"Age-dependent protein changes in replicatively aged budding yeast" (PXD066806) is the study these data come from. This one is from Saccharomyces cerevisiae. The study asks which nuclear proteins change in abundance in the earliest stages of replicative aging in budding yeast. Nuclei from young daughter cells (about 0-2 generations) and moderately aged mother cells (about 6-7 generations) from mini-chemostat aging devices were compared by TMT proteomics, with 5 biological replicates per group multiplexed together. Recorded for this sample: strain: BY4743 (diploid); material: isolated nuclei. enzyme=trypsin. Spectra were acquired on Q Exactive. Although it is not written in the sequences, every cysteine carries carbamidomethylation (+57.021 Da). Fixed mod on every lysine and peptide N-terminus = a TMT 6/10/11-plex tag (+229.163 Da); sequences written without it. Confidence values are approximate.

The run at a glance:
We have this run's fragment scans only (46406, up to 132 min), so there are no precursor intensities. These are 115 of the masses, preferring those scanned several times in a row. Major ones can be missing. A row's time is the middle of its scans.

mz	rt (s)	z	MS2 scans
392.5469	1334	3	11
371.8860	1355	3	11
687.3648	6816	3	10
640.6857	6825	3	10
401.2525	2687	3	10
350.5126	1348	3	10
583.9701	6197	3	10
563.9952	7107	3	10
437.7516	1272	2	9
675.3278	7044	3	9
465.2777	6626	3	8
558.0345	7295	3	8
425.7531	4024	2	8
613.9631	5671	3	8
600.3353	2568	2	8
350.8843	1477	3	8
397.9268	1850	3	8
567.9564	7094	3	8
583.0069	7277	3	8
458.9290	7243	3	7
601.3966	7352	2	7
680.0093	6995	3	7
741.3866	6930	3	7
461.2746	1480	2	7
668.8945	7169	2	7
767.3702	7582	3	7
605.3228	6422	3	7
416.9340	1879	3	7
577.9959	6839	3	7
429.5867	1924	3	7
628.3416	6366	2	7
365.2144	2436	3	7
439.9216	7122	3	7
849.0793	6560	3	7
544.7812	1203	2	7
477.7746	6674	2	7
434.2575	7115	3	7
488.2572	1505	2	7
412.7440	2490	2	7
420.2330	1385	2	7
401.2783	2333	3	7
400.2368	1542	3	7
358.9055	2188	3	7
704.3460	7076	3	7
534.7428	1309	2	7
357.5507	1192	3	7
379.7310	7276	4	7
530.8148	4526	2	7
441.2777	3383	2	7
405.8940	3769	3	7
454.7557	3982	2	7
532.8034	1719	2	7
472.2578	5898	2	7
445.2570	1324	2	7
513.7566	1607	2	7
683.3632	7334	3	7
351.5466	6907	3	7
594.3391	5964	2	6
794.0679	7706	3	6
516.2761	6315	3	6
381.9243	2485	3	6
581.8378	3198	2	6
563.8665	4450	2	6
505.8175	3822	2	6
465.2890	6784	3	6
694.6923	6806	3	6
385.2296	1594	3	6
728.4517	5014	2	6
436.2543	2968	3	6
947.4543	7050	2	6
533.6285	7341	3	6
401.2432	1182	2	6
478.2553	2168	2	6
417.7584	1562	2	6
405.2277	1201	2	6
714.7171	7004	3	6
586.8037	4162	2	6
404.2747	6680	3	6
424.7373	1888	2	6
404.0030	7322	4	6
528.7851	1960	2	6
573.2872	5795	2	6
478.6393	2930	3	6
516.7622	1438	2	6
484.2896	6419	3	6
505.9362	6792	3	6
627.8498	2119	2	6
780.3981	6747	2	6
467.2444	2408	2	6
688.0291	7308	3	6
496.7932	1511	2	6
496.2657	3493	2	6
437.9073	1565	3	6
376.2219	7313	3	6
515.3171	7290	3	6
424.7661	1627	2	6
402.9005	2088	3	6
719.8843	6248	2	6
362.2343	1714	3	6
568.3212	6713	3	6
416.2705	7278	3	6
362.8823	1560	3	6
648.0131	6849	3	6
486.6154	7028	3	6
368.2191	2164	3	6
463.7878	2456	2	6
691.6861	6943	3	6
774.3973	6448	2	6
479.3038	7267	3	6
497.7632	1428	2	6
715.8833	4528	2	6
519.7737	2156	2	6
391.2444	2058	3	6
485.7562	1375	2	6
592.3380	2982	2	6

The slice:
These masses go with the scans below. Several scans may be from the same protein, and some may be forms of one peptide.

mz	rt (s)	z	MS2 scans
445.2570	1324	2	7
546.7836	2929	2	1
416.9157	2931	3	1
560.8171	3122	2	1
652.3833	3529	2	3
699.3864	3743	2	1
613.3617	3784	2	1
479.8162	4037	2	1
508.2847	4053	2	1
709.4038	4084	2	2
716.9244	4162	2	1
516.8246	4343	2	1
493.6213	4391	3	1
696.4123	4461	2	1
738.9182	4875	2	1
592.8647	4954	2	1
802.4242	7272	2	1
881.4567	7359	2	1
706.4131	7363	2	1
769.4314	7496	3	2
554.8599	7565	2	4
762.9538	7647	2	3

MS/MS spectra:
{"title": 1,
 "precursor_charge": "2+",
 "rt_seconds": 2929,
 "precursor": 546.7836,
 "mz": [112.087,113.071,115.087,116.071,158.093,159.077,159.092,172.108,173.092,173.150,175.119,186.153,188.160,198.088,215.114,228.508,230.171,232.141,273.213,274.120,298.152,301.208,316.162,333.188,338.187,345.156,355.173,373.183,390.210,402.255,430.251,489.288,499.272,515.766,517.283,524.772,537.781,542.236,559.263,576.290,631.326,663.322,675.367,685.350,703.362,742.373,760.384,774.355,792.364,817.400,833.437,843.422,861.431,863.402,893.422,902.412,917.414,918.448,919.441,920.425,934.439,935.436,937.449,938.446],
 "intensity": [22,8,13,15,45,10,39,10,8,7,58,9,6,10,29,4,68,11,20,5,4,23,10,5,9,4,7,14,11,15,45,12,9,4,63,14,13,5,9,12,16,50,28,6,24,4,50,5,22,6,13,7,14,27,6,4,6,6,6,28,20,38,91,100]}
Fragment matches: 230.171 -> whole tag, 517.283 -> b3, 175.119 -> y1, 760.384 -> b5, 663.322 -> y6, 158.093 -> y1-NH3, 430.251 -> b2, 159.092 -> imm. W, 215.114 -> y2-NH3, 675.367 -> a4, 703.362 -> b4, 301.208 -> b1, 112.087 -> imm. R-NH3, 792.364 -> y7, 273.213 -> a1, 402.255 -> a2, 861.431 -> b6, 373.183 -> y4-NH3, 833.437 -> a6, 537.781 -> prec-H2O++, 576.290 -> y5, 489.288 -> a3, 390.210 -> y4, 232.141 -> y2, 159.077 -> internal-GT, 316.162 -> y3-NH3, 559.263 -> y5-NH3, 499.272 -> b3-H2O, 843.422 -> b6-H2O, 918.448 -> b7, 685.350 -> b4-H2O, 774.355 -> y7-H2O, 333.188 -> y3, 274.120 -> internal-SW, 742.373 -> b5-H2O, 345.156 -> internal-WGT
Putative peptide: AESWGTGR (99%)
Source protein: Large ribosomal subunit protein uL4A (RPL4A, P10664) (or a close relative)

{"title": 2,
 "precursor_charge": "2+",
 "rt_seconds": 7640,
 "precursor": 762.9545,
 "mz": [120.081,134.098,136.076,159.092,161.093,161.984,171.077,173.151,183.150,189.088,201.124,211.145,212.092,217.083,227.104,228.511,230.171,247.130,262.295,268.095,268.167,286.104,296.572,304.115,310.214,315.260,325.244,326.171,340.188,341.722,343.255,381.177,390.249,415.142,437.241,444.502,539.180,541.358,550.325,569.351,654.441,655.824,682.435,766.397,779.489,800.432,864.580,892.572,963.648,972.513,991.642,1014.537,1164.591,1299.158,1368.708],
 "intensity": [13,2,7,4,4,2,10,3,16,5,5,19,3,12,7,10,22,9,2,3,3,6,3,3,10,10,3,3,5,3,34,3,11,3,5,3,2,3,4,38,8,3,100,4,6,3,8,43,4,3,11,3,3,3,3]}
Fragment matches: 682.435 -> b4, 892.572 -> b6, 569.351 -> b3, 343.255 -> b1, 230.171 -> whole tag, 211.145 -> internal-IP, 183.150 -> internal-IP-CO, 217.083 -> internal-TD, 991.642 -> b7, 315.260 -> a1, 310.214 -> internal-PLV, 171.077 -> internal-ST-H2O, 247.130 -> y2, 864.580 -> a6, 654.441 -> a4, 227.104 -> internal-PE, 779.489 -> b5, 286.104 -> internal-STD-H2O, 189.088 -> internal-ST, 437.241 -> internal-PEIP, 340.188 -> internal-PEI, 550.325 -> internal-PEIPL, 963.648 -> a7, 161.093 -> internal-ST-CO, 304.115 -> internal-STD, 541.358 -> a3
Putative peptide: IPEIPLVVSTDL (99%)
Source protein: Large ribosomal subunit protein uL4A (RPL4A, P10664) (or a close relative)

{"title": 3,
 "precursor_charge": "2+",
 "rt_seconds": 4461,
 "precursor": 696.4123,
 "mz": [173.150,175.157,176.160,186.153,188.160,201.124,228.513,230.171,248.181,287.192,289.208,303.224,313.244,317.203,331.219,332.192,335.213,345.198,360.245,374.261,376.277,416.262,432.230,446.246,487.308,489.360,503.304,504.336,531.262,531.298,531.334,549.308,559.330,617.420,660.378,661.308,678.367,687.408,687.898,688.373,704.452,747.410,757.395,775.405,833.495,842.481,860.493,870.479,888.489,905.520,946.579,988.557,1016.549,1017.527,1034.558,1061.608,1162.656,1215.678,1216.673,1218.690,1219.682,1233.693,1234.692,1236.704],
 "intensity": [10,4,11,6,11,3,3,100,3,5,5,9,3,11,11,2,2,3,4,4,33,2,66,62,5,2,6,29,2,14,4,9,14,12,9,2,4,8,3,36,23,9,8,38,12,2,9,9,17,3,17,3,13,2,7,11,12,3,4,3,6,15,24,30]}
Fragment matches: 230.171 -> whole tag, 446.246 -> b2, 775.405 -> b5, 688.373 -> b4, 376.277 -> y1, 504.336 -> y2, 704.452 -> y4, 946.579 -> y6, 888.489 -> b6, 559.330 -> b3, 1016.549 -> b7, 617.420 -> y3, 833.495 -> y5, 331.219 -> b1, 1061.608 -> y7, 860.493 -> a6, 660.378 -> a4, 747.410 -> a5, 870.479 -> b6-H2O, 303.224 -> a1, 687.408 -> prec-H2O++, 757.395 -> b5-H2O, 487.308 -> y2-NH3, 531.334 -> a3, 687.898 -> prec-NH3++, 988.557 -> a7, 201.124 -> internal-SI
Putative peptide: TDLESIQK (99%)
Source protein: Large ribosomal subunit protein uL4A (RPL4A, P10664) (or a close relative)

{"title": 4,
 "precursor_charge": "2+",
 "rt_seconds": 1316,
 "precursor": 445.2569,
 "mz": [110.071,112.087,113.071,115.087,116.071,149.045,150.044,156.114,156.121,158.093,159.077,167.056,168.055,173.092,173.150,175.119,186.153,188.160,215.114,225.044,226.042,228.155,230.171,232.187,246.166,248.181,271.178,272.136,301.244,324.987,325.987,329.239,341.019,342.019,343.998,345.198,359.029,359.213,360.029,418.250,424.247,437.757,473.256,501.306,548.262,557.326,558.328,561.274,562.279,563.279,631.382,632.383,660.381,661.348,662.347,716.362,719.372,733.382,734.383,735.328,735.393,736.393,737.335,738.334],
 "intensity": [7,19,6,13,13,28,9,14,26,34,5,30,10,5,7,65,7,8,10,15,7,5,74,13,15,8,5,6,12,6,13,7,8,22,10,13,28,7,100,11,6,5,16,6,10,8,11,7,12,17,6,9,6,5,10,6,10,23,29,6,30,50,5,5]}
Fragment matches: 230.171 -> whole tag, 175.119 -> y1, 158.093 -> y1-NH3, 112.087 -> imm. R-NH3, 301.244 -> a1, 215.114 -> y2-NH3, 557.326 -> b5, 329.239 -> b1, 561.274 -> y7, 272.136 -> y7-H2O++
Putative peptide: VGGGGTGR (90%)
Source protein: Large ribosomal subunit protein uL4A (RPL4A, P10664) (or a close relative)

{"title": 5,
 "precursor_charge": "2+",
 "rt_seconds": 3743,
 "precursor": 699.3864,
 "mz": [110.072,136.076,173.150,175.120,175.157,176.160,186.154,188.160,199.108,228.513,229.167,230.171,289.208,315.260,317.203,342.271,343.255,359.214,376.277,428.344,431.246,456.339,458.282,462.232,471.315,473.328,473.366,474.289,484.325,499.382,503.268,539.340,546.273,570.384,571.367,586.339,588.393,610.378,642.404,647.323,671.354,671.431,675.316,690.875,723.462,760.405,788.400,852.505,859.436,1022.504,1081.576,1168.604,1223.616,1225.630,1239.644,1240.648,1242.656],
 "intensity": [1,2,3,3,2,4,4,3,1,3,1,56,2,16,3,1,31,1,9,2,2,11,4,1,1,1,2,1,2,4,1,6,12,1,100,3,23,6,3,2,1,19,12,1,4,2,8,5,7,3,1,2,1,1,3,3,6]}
Fragment matches: 230.171 -> whole tag, 546.273 -> b3, 675.316 -> b4, 376.277 -> y1, 788.400 -> b5, 859.436 -> b6, 539.340 -> y2, 610.378 -> y3, 852.505 -> y5, 723.462 -> y4, 317.203 -> b1, 1022.504 -> b7, 647.323 -> a4, 136.076 -> imm. Y, 760.405 -> a5, 431.246 -> b2, 289.208 -> a1, 1081.576 -> y7, 690.875 -> prec-NH3++
Putative peptide: SNDEIAYK (99%)
Source protein: S-adenosylmethionine permease SAM3 (SAM3, Q08986)

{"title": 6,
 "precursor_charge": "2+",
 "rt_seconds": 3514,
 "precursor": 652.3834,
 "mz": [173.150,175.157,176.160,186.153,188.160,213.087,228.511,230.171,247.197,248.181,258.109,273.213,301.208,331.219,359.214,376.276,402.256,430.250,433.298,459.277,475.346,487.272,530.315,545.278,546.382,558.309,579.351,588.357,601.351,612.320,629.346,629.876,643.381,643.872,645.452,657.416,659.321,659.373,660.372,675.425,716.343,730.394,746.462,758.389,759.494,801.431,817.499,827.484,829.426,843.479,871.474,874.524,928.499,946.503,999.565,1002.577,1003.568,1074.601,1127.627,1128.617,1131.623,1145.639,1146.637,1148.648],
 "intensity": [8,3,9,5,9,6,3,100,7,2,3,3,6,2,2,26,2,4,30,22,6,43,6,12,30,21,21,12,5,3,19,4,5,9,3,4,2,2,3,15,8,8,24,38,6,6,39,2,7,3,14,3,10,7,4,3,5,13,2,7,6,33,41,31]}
Fragment matches: 230.171 -> whole tag, 376.276 -> y1, 545.278 -> b3, 928.499 -> b7, 643.872 -> prec-NH3++, 716.343 -> b5, 829.426 -> b6, 475.346 -> y2, 759.494 -> y5, 801.431 -> a6, 301.208 -> b1, 643.381 -> prec-H2O++, 1003.568 -> y7, 430.250 -> b2, 645.452 -> y4, 273.213 -> a1, 874.524 -> y6, 659.321 -> b4, 402.256 -> a2
Putative peptide: AEDNGIVK (90%)
Source protein: Large ribosomal subunit protein uL4A (RPL4A, P10664) (or a close relative)

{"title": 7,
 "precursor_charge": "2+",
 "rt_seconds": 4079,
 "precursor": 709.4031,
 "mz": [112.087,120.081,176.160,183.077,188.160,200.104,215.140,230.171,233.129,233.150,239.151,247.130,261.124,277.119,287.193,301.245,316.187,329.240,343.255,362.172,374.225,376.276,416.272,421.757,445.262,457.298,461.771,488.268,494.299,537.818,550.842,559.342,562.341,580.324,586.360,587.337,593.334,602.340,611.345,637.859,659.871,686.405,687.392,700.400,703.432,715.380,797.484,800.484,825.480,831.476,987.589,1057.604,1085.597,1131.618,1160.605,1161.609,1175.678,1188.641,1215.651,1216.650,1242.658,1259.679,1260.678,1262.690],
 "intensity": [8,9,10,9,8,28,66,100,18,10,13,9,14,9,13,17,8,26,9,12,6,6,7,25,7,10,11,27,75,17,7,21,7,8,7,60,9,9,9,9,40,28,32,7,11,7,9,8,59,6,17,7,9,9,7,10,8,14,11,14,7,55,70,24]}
Fragment matches: 230.171 -> whole tag, 215.140 -> y2, 587.337 -> b4, 825.480 -> b6-NH3, 686.405 -> b5, 488.268 -> b3, 421.757 -> b6++, 559.342 -> a4, 287.193 -> b1, 362.172 -> internal-PYT, 461.771 -> b7-NH3++, 1085.597 -> b8-NH3, 593.334 -> b9-H2O++, 1131.618 -> y10, 602.340 -> b9++, 316.187 -> y3, 112.087 -> imm. R-NH3, 700.400 -> prec-H2O++, 715.380 -> y6-NH3, 374.225 -> b2, 831.476 -> y7
Putative peptide: GSNVVRPYTPV (99%)
Source protein: NADH-cytochrome b5 reductase 2 (MCR1, P36060)

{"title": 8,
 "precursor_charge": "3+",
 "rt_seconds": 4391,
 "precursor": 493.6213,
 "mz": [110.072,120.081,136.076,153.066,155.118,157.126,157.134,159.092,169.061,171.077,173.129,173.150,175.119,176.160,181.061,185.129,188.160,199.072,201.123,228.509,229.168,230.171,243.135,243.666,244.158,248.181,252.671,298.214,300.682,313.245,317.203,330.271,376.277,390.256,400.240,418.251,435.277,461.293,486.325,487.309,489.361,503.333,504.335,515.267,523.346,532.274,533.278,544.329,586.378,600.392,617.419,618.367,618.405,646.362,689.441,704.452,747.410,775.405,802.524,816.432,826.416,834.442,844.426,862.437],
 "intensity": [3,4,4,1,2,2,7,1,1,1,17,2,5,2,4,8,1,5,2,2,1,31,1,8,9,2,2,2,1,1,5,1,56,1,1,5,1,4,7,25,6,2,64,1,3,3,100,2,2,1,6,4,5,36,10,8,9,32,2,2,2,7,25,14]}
Against scan 3, the neutral mass is about 87.03 Da heavier. The peaks in common include that scan's y1, y2, y3 and y4. Moved by the same mass: that scan's b1 to 418.251 (b2 here), b2 to 533.278 (b3 here), b3 to 646.362 (b4 here), b4 to 775.405 (b5 here), b5 to 862.437 (b6 here).
Fragment matches: 533.278 -> b3, 504.335 -> y2, 376.277 -> y1, 646.362 -> b4, 775.405 -> b5, 230.171 -> whole tag, 487.309 -> y2-NH3, 844.426 -> b6-H2O, 173.129 -> internal-SI-CO, 862.437 -> b6, 244.158 -> y2-NH3++, 747.410 -> a5, 704.452 -> y4, 486.325 -> y2-H2O, 834.442 -> a6, 617.419 -> y3, 418.251 -> b2, 317.203 -> b1, 618.367 -> a4, 252.671 -> y2++, 201.123 -> internal-SI, 400.240 -> b2-H2O, 390.256 -> a2, 600.392 -> y3-NH3, 515.267 -> b3-H2O, 243.135 -> internal-LE
Putative peptide: STDLESIQK (99%)
Source protein: Large ribosomal subunit protein uL4A (RPL4A, P10664) (or a close relative)

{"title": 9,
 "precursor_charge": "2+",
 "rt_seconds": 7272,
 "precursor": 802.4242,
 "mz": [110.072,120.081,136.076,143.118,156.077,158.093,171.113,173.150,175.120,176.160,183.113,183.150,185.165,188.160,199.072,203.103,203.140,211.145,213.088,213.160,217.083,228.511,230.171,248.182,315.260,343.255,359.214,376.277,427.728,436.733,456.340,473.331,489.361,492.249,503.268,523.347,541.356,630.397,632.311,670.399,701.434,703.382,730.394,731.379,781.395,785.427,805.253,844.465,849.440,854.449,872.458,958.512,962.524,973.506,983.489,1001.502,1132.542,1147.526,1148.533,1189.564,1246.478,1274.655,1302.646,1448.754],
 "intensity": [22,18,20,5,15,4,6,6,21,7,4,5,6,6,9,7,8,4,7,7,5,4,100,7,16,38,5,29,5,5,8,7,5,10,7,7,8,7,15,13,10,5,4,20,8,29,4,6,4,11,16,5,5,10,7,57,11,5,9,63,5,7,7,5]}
Fragment matches: 230.171 -> whole tag, 1189.564 -> b9, 1001.502 -> b7, 343.255 -> b1, 785.427 -> b5, 315.260 -> a1, 872.458 -> b6, 670.399 -> b4, 1132.542 -> b8, 854.449 -> b6-H2O, 973.506 -> a7, 203.140 -> y2, 541.356 -> b3, 1302.646 -> b10, 1274.655 -> a10, 983.489 -> b7-H2O, 523.347 -> b3-H2O, 844.465 -> a6
Putative peptide: LPTEDSEMGLVLA (99%)
Source protein: NADH-cytochrome b5 reductase 2 (MCR1, P36060)

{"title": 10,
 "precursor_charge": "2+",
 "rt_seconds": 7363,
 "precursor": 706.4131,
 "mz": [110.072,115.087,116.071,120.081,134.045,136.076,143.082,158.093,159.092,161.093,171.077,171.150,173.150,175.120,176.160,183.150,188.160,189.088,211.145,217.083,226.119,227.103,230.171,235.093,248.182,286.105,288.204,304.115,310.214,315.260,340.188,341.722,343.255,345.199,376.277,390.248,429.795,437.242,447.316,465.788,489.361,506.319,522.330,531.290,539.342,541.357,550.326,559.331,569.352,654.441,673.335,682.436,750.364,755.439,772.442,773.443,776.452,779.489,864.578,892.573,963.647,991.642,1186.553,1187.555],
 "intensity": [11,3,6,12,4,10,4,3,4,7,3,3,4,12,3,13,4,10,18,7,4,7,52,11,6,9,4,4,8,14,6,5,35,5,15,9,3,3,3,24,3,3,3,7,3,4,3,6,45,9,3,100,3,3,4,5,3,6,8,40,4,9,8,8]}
Compared with scan 2, the neutral mass is about 113.08 Da lighter. Shared peaks include scan 2's b1, b3, b4, b5, b6 and b7. Moved by the same mass: scan 2's y2 to 134.045 (y1 here).
Fragment matches: 682.436 -> b4, 230.171 -> whole tag, 569.352 -> b3, 892.573 -> b6, 343.255 -> b1, 211.145 -> internal-IP, 315.260 -> a1, 183.150 -> internal-IP-CO, 235.093 -> y2, 189.088 -> internal-ST, 991.642 -> b7, 654.441 -> a4, 310.214 -> internal-PLV, 864.578 -> a6, 217.083 -> y2-H2O, 227.103 -> internal-PE, 161.093 -> internal-ST-CO, 340.188 -> internal-PEI, 779.489 -> b5, 541.357 -> a3, 304.115 -> y3-H2O, 963.647 -> a7, 134.045 -> y1, 171.077 -> internal-ST-H2O, 550.326 -> internal-PEIPL, 437.242 -> internal-PEIP
Putative peptide: IPEIPLVVSTD (99%)
Source protein: Large ribosomal subunit protein uL4A (RPL4A, P10664) (or a close relative)

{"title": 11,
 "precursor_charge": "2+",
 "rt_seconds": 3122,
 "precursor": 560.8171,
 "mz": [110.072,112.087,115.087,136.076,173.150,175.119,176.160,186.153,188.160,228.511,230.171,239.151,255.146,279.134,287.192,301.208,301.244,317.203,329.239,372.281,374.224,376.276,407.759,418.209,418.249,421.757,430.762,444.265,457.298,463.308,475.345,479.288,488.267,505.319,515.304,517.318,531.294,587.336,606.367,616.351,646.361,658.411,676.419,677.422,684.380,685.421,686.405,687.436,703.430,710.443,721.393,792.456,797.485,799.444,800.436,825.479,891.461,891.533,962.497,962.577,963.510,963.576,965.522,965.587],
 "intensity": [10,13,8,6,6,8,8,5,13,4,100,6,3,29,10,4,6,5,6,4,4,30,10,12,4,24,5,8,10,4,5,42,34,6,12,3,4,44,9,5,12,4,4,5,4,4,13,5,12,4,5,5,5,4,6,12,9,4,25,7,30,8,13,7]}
Relative to scan 7, the neutral mass is about 297.17 Da lighter. The peaks in common include that scan's b1, b2, b3, b4, b5 and b6++.
Fragment matches: 230.171 -> whole tag, 587.336 -> b4, 488.267 -> b3, 279.134 -> y2, 421.757 -> b6++, 686.405 -> b5, 112.087 -> imm. R-NH3, 825.479 -> b6-NH3, 418.209 -> y3-NH3, 287.192 -> b1, 136.076 -> imm. Y, 616.351 -> y5-NH3, 374.224 -> b2, 658.411 -> a5
Putative peptide: GSNVVRPY (98%)
Source protein: NADH-cytochrome b5 reductase 2 (MCR1, P36060)

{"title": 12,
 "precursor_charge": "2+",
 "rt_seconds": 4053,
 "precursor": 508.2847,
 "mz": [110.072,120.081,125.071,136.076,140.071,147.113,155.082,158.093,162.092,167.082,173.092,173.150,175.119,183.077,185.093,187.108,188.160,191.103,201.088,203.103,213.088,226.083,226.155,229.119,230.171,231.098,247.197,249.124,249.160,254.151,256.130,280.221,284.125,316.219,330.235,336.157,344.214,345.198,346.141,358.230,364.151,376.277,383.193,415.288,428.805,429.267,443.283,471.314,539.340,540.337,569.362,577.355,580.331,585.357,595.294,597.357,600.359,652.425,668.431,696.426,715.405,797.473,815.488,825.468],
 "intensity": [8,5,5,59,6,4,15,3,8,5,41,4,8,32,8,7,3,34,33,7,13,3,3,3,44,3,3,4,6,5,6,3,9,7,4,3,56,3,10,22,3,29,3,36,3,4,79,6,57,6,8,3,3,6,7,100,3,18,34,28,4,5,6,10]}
Fragment matches: 597.357 -> b4, 443.283 -> b2, 344.214 -> b1, 230.171 -> whole tag, 173.092 -> y2-H2O, 415.288 -> a2, 191.103 -> y2, 668.431 -> a5, 696.426 -> b5, 155.082 -> internal-PG, 213.088 -> internal-ET-H2O, 825.468 -> b6, 569.362 -> a4, 316.219 -> a1, 203.103 -> internal-ET-CO, 540.337 -> b3, 797.473 -> a6, 254.151 -> internal-VPG, 580.331 -> b4-NH3, 383.193 -> internal-PGVE, 229.119 -> internal-VE, 231.098 -> internal-ET
Putative peptide: NVPGVETA (98%)
Source protein: Large ribosomal subunit protein uL4A (RPL4A, P10664) (or a close relative)

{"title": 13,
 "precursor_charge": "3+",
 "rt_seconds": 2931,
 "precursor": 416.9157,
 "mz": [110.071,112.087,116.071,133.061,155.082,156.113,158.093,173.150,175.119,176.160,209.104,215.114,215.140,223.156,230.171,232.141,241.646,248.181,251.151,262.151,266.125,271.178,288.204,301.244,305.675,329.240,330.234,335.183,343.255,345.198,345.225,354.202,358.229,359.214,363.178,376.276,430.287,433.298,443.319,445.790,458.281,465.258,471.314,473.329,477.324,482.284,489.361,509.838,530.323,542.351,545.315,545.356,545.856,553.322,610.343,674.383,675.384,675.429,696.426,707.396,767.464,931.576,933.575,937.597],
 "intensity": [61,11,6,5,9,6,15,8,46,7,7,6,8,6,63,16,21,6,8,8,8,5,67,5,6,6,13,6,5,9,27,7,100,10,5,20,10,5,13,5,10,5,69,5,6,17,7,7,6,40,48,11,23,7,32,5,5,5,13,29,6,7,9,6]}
Fragment matches: 358.229 -> b1, 471.314 -> b2, 230.171 -> whole tag, 110.071 -> imm. H, 175.119 -> y1, 542.351 -> b3, 610.343 -> y6, 707.396 -> y7, 345.225 -> y3, 241.646 -> y4++, 482.284 -> y4, 232.141 -> y2, 158.093 -> y1-NH3, 330.234 -> a1, 696.426 -> b5, 443.319 -> a2, 112.087 -> imm. R-NH3, 155.082 -> internal-PG, 266.125 -> internal-GAH, 251.151 -> internal-HL, 354.202 -> y7++, 209.104 -> internal-AH, 553.322 -> y5, 767.464 -> b6, 215.114 -> y2-NH3, 223.156 -> internal-HL-CO, 305.675 -> y6++, 465.258 -> y4-NH3, 363.178 -> internal-PGAH
Putative peptide: QLAPGAHLGR (99%)
Source protein: Large ribosomal subunit protein uL4A (RPL4A, P10664) (or a close relative)

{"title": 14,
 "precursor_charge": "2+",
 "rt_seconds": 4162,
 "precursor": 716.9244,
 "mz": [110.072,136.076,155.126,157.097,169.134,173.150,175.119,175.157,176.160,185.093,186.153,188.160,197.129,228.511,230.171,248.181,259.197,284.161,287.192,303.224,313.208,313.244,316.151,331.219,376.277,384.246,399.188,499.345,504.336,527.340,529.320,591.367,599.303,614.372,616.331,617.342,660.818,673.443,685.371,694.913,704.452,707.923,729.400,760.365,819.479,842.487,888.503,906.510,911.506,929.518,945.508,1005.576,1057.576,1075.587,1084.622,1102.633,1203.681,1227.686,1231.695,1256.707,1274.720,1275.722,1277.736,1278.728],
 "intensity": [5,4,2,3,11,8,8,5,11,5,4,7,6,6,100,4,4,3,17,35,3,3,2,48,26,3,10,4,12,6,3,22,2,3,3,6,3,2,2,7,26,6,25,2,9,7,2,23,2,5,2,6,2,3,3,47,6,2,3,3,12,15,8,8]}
Fragment matches: 230.171 -> whole tag, 331.219 -> b1, 1102.633 -> y8, 303.224 -> a1, 704.452 -> y4, 376.277 -> y1, 729.400 -> b5, 906.510 -> y6, 591.367 -> y3, 504.336 -> y2, 169.134 -> internal-PV-CO, 399.188 -> internal-PVSD, 819.479 -> y5, 842.487 -> b6, 707.923 -> prec-H2O++, 1005.576 -> y7, 197.129 -> internal-PV, 527.340 -> b3, 929.518 -> b7, 499.345 -> a3, 614.372 -> b4, 284.161 -> internal-PVS, 1084.622 -> y8-H2O, 599.303 -> internal-PVSDLS, 1057.576 -> b8, 888.503 -> y6-H2O, 316.151 -> internal-SDL, 911.506 -> b7-H2O
Putative peptide: TPVSDLSQK (99%)
Source protein: NADH-cytochrome b5 reductase 2 (MCR1, P36060)

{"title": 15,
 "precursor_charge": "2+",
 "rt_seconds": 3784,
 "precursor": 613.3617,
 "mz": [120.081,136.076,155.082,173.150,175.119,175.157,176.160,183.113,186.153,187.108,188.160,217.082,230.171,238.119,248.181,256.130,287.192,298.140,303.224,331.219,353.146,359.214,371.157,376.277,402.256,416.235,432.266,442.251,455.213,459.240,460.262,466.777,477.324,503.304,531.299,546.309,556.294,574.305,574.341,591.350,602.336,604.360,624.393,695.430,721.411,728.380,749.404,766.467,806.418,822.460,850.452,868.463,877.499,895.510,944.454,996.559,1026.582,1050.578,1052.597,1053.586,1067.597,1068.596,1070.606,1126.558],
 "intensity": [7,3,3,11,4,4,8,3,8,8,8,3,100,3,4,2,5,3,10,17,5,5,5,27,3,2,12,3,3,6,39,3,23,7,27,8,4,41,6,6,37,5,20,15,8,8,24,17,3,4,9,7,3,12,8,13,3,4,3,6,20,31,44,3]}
Fragment matches: 230.171 -> whole tag, 460.262 -> b2, 602.336 -> b4, 376.277 -> y1, 531.299 -> b3, 749.404 -> b5, 477.324 -> y2, 624.393 -> y3, 766.467 -> y5, 331.219 -> b1, 695.430 -> y4, 895.510 -> y6, 432.266 -> a2, 303.224 -> a1, 850.452 -> b6, 721.411 -> a5, 120.081 -> imm. F, 503.304 -> a3, 574.341 -> a4, 604.360 -> prec-H2O++, 822.460 -> a6, 442.251 -> b2-H2O, 877.499 -> y6-H2O
Putative peptide: TEAAFTK (99%)
Source protein: Large ribosomal subunit protein uL4A (RPL4A, P10664) (or a close relative)

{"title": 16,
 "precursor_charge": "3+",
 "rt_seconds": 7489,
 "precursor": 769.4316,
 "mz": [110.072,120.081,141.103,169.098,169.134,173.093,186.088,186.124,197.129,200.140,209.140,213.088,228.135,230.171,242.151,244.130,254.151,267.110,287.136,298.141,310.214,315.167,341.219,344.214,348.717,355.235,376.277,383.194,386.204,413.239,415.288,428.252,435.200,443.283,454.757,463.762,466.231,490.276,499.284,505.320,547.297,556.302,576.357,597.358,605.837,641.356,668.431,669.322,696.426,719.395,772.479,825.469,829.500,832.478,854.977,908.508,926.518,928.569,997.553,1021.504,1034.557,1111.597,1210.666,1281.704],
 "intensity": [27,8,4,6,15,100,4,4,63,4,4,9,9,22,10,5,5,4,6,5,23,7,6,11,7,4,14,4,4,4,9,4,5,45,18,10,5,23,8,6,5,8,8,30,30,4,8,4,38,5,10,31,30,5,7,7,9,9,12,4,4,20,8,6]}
Against scan 12, this peptide measures about 1290.72 Da heavier. Recurring here: scan 12's b1, b2, b4, b5 and b6.
Fragment matches: 173.093 -> y2, 443.283 -> b2, 696.426 -> b5, 825.469 -> b6, 597.358 -> b4, 230.171 -> whole tag, 1111.597 -> b9, 997.553 -> b8, 344.214 -> b1, 415.288 -> a2, 926.518 -> b7, 1210.666 -> b10, 668.431 -> a5, 908.508 -> b7-H2O, 315.167 -> internal-SLN, 1281.704 -> b11, 341.219 -> internal-LNL, 287.136 -> internal-TAN, 244.130 -> y3, 254.151 -> internal-VPG, 428.252 -> internal-SLNL, 386.204 -> internal-TANV, 383.194 -> internal-PGVE, 355.235 -> internal-LLQ
Putative peptide: NVPGVETANVASLNLLQLAPG (99%)
Source protein: Large ribosomal subunit protein uL4A (RPL4A, P10664) (or a close relative)

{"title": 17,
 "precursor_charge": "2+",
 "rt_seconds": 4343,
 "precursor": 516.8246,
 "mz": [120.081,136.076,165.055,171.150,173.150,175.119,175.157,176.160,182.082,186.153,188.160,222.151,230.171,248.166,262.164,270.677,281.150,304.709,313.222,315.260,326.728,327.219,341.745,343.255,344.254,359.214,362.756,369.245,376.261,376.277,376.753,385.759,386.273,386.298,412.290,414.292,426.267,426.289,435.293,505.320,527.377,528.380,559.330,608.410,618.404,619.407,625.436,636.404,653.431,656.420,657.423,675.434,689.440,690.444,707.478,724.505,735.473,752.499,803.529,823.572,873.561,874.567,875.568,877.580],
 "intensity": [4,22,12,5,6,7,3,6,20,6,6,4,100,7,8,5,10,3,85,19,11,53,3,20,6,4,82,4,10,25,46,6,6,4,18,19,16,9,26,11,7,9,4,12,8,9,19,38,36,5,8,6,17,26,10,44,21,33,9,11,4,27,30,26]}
Fragment matches: 230.171 -> whole tag, 327.219 -> b4++, 376.753 -> b5++, 724.505 -> a5, 636.404 -> b4-NH3, 653.431 -> b4, 752.499 -> b5, 136.076 -> imm. Y, 735.473 -> b5-NH3, 182.082 -> y1, 625.436 -> a4, 426.267 -> b2-NH3, 281.150 -> y2, 426.289 -> b6++, 386.273 -> b1
Putative peptide: RGPLVVY (90%)
Source protein: Large ribosomal subunit protein uL4A (RPL4A, P10664) (or a close relative)

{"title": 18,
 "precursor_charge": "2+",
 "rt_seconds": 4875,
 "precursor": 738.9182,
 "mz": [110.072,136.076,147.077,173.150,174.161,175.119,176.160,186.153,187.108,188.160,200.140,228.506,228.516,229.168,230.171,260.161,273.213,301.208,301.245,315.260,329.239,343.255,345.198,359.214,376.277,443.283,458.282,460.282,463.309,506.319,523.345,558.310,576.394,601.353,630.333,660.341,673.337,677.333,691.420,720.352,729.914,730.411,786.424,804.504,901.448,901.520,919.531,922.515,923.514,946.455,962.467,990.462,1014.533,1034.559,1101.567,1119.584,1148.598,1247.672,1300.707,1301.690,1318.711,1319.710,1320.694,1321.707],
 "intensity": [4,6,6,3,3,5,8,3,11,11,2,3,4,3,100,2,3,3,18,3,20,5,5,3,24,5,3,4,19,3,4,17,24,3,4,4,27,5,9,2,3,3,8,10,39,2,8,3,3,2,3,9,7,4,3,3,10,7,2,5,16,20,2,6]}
Fragment matches: 230.171 -> whole tag, 901.448 -> b6, 673.337 -> b4, 576.394 -> y3, 376.277 -> y1, 329.239 -> b1, 463.309 -> y2, 301.245 -> a1, 558.310 -> b3, 804.504 -> y5, 1148.598 -> y8, 691.420 -> y4, 919.531 -> y6, 786.424 -> b5, 1014.533 -> b7, 443.283 -> b2, 1034.559 -> y7, 1101.567 -> b8, 730.411 -> prec-NH3++, 729.914 -> prec-H2O++, 901.520 -> y6-H2O
Putative peptide: VNDDLDISK (99%)
Source protein: Probable 1,3-beta-glucanosyltransferase GAS3 (GAS3, Q03655)

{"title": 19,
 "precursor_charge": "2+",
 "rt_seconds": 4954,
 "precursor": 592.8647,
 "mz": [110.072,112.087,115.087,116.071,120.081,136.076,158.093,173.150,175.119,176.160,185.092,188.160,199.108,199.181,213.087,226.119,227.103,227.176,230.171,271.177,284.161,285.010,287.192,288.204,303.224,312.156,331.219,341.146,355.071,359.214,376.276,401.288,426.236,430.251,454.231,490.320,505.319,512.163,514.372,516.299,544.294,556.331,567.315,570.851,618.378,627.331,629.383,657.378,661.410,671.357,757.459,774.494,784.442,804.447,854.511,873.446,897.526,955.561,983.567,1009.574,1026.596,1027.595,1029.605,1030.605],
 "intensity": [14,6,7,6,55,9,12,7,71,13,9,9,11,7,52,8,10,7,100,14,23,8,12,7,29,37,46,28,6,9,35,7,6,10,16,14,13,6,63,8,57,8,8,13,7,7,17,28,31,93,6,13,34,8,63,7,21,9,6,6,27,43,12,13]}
Fragment matches: 230.171 -> whole tag, 671.357 -> b4, 175.119 -> y1, 854.511 -> y7, 514.372 -> y4, 331.219 -> b1, 784.442 -> b5, 303.224 -> a1, 341.146 -> internal-PQD, 897.526 -> b6, 454.231 -> internal-PQDI, 271.177 -> y2-NH3, 158.093 -> y1-NH3, 567.315 -> internal-PQDIL, 556.331 -> b3, 288.204 -> y2, 401.288 -> y3, 757.459 -> y6, 112.087 -> imm. R-NH3
Putative peptide: TPQDILLR (99%)
Source protein: NADH-cytochrome b5 reductase 2 (MCR1, P36060)

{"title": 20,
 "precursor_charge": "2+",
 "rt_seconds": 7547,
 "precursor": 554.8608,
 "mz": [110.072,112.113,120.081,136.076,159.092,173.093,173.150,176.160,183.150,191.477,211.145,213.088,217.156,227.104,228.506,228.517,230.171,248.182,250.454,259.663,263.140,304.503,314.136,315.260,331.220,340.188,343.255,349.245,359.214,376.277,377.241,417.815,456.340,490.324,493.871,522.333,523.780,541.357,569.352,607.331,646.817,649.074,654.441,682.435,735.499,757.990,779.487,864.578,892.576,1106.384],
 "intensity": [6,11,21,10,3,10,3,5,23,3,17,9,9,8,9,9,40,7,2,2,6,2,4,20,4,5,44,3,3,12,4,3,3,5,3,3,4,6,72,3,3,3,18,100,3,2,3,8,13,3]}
Compared with scan 10, this peptide measures about 303.10 Da lighter. Recurring here: scan 10's b1, b3, b4, b5 and b6.
Fragment matches: 682.435 -> b4, 569.352 -> b3, 343.255 -> b1, 230.171 -> whole tag, 183.150 -> internal-IP-CO, 315.260 -> a1, 654.441 -> a4, 211.145 -> internal-IP, 892.576 -> b6, 217.156 -> y2, 864.578 -> a6, 227.104 -> internal-PE, 541.357 -> a3, 340.188 -> internal-PEI, 779.487 -> b5
Putative peptide: IPEIPLVV (95%)
Source protein: Large ribosomal subunit protein uL4A (RPL4A, P10664) (or a close relative)

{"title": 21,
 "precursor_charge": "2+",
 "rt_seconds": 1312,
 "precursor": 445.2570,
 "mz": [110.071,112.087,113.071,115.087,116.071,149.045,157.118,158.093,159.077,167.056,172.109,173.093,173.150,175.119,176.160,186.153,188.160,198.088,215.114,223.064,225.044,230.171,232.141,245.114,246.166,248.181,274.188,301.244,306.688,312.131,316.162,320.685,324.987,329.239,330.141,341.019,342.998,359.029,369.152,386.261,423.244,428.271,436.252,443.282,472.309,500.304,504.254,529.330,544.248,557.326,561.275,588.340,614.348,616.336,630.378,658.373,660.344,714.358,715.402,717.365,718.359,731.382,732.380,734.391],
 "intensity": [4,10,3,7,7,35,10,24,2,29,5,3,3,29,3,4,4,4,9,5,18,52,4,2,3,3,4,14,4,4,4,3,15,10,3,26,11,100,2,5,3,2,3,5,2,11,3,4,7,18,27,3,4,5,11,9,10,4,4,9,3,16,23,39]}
Same precursor as scan 4 and at about the same time. Shared peaks include scan 4's b1, b5, y1 and y7.
Fragment matches: 230.171 -> whole tag, 175.119 -> y1, 561.275 -> y7, 158.093 -> y1-NH3, 557.326 -> b5, 301.244 -> a1, 630.378 -> a6, 500.304 -> b4, 112.087 -> imm. R-NH3, 329.239 -> b1, 658.373 -> b6, 215.114 -> y2-NH3, 544.248 -> y7-NH3, 443.282 -> b3, 386.261 -> b2, 715.402 -> b7, 529.330 -> a5, 232.141 -> y2, 316.162 -> y3-NH3, 436.252 -> prec-H2O++, 504.254 -> y6, 472.309 -> a4
Putative peptide: VGGGGTGR (99%)
Source protein: Large ribosomal subunit protein uL4A (RPL4A, P10664) (or a close relative)

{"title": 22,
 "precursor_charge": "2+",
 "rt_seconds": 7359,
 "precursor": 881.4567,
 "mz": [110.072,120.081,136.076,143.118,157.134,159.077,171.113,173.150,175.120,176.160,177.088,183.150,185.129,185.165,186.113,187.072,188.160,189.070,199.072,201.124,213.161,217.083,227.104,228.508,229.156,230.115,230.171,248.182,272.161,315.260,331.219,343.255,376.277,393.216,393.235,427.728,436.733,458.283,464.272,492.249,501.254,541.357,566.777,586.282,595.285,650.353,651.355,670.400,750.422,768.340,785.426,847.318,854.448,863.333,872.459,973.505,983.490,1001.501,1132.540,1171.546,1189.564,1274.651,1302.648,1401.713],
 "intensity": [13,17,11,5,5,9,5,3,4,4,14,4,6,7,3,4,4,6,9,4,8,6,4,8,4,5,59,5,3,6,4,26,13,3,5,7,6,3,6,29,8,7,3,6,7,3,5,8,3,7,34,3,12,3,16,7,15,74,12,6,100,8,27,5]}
Compared with scan 9, the neutral mass is about 158.06 Da heavier. Shared peaks include that scan's b3, b4, b5, b6, b7, b8, b9 and b10.
Fragment matches: 1189.564 -> b9, 1001.501 -> b7, 230.171 -> whole tag, 785.426 -> b5, 1302.648 -> b10, 343.255 -> b1, 872.459 -> b6, 983.490 -> b7-H2O, 177.088 -> y2, 854.448 -> b6-H2O, 1132.540 -> b8, 159.077 -> y2-H2O, 199.072 -> internal-SE-H2O, 670.400 -> b4, 1274.651 -> a10, 213.161 -> internal-LV, 185.165 -> internal-LV-CO, 541.357 -> b3, 973.505 -> a7, 217.083 -> internal-SE, 1171.546 -> b9-H2O, 189.070 -> internal-MG, 315.260 -> a1, 185.129 -> internal-LA, 157.134 -> internal-LA-CO, 143.118 -> internal-GL-CO, 1401.713 -> b11, 171.113 -> internal-GL, 230.115 -> y3-H2O, 272.161 -> internal-LAS
Putative peptide: LPTEDSEMGLVLASA (99%)
Source protein: NADH-cytochrome b5 reductase 2 (MCR1, P36060)

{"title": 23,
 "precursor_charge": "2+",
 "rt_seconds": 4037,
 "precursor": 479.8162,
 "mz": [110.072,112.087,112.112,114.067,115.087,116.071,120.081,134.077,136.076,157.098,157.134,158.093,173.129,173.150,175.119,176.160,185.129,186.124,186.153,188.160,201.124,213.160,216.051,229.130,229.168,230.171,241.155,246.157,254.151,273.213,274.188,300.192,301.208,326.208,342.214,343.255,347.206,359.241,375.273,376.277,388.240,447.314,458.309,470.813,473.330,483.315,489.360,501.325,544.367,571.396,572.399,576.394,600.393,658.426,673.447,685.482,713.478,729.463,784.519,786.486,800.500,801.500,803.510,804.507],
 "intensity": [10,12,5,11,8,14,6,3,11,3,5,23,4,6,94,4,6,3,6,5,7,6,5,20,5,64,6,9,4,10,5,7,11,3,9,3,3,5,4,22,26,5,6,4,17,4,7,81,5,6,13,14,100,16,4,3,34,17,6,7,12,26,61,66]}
Fragment matches: 600.393 -> b4, 175.119 -> y1, 501.325 -> b3, 230.171 -> whole tag, 713.478 -> b5, 388.240 -> b2, 158.093 -> y1-NH3, 229.130 -> y2-NH3, 473.330 -> a3, 658.426 -> y6, 572.399 -> a4, 112.087 -> imm. R-NH3, 301.208 -> b1, 273.213 -> a1, 342.214 -> y3-NH3, 246.157 -> y2, 201.124 -> internal-SL, 300.192 -> internal-SLV, 784.519 -> b6, 185.129 -> internal-LA, 458.309 -> y4, 571.396 -> y5, 213.160 -> internal-LV, 157.134 -> internal-LA-CO, 359.241 -> y3, 483.315 -> b3-H2O, 173.129 -> internal-SL-CO, 470.813 -> prec-H2O++, 685.482 -> a5
Putative peptide: ASLVLAR (99%)
Source protein: Large ribosomal subunit protein uL4A (RPL4A, P10664) (or a close relative)

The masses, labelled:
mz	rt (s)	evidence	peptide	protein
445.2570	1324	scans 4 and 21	VGGGGTGR	RPL4A (or a close relative)
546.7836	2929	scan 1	AESWGTGR	RPL4A (or a close relative)
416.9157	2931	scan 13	QLAPGAHLGR	RPL4A (or a close relative)
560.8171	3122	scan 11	GSNVVRPY	MCR1
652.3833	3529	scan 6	AEDNGIVK	RPL4A (or a close relative)
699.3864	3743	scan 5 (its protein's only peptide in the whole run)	SNDEIAYK	SAM3 (rests on one peptide)
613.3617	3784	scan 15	TEAAFTK	RPL4A (or a close relative)
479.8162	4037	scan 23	ASLVLAR	RPL4A (or a close relative)
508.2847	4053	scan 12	NVPGVETA	RPL4A (or a close relative)
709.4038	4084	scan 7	GSNVVRPYTPV	MCR1
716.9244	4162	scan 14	TPVSDLSQK	MCR1
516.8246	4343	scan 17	RGPLVVY	RPL4A (or a close relative)
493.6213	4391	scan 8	STDLESIQK	RPL4A (or a close relative)
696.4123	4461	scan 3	TDLESIQK	RPL4A (or a close relative)
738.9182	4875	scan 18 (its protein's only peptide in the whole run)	VNDDLDISK	GAS3 (rests on one peptide)
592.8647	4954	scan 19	TPQDILLR	MCR1
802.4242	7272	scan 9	LPTEDSEMGLVLA	MCR1
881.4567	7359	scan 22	LPTEDSEMGLVLASA	MCR1
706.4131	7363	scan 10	IPEIPLVVSTD	RPL4A (or a close relative)
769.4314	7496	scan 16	NVPGVETANVASLNLLQLAPG	RPL4A (or a close relative)
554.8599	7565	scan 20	IPEIPLVV	RPL4A (or a close relative)
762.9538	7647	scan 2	IPEIPLVVSTDL	RPL4A (or a close relative)

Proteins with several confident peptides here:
- Scans 1, 2, 3, 4, 6, 8, 10, 12, 13, 15, 16, 17, 20, 21 and 23: 14 peptides of Large ribosomal subunit protein uL4A (RPL4A, P10664). These scans cover residues 62-69, 77-84, 132-138, 145-161, 203-217, 221-246 and 251-257 of its 362 residues. Each could also come from a close relative.
- Scans 7, 9, 11, 14, 19 and 22: 6 peptides of NADH-cytochrome b5 reductase 2 (MCR1, P36060). These scans cover residues 75-89, 99-115 and 199-206 of its 302 residues.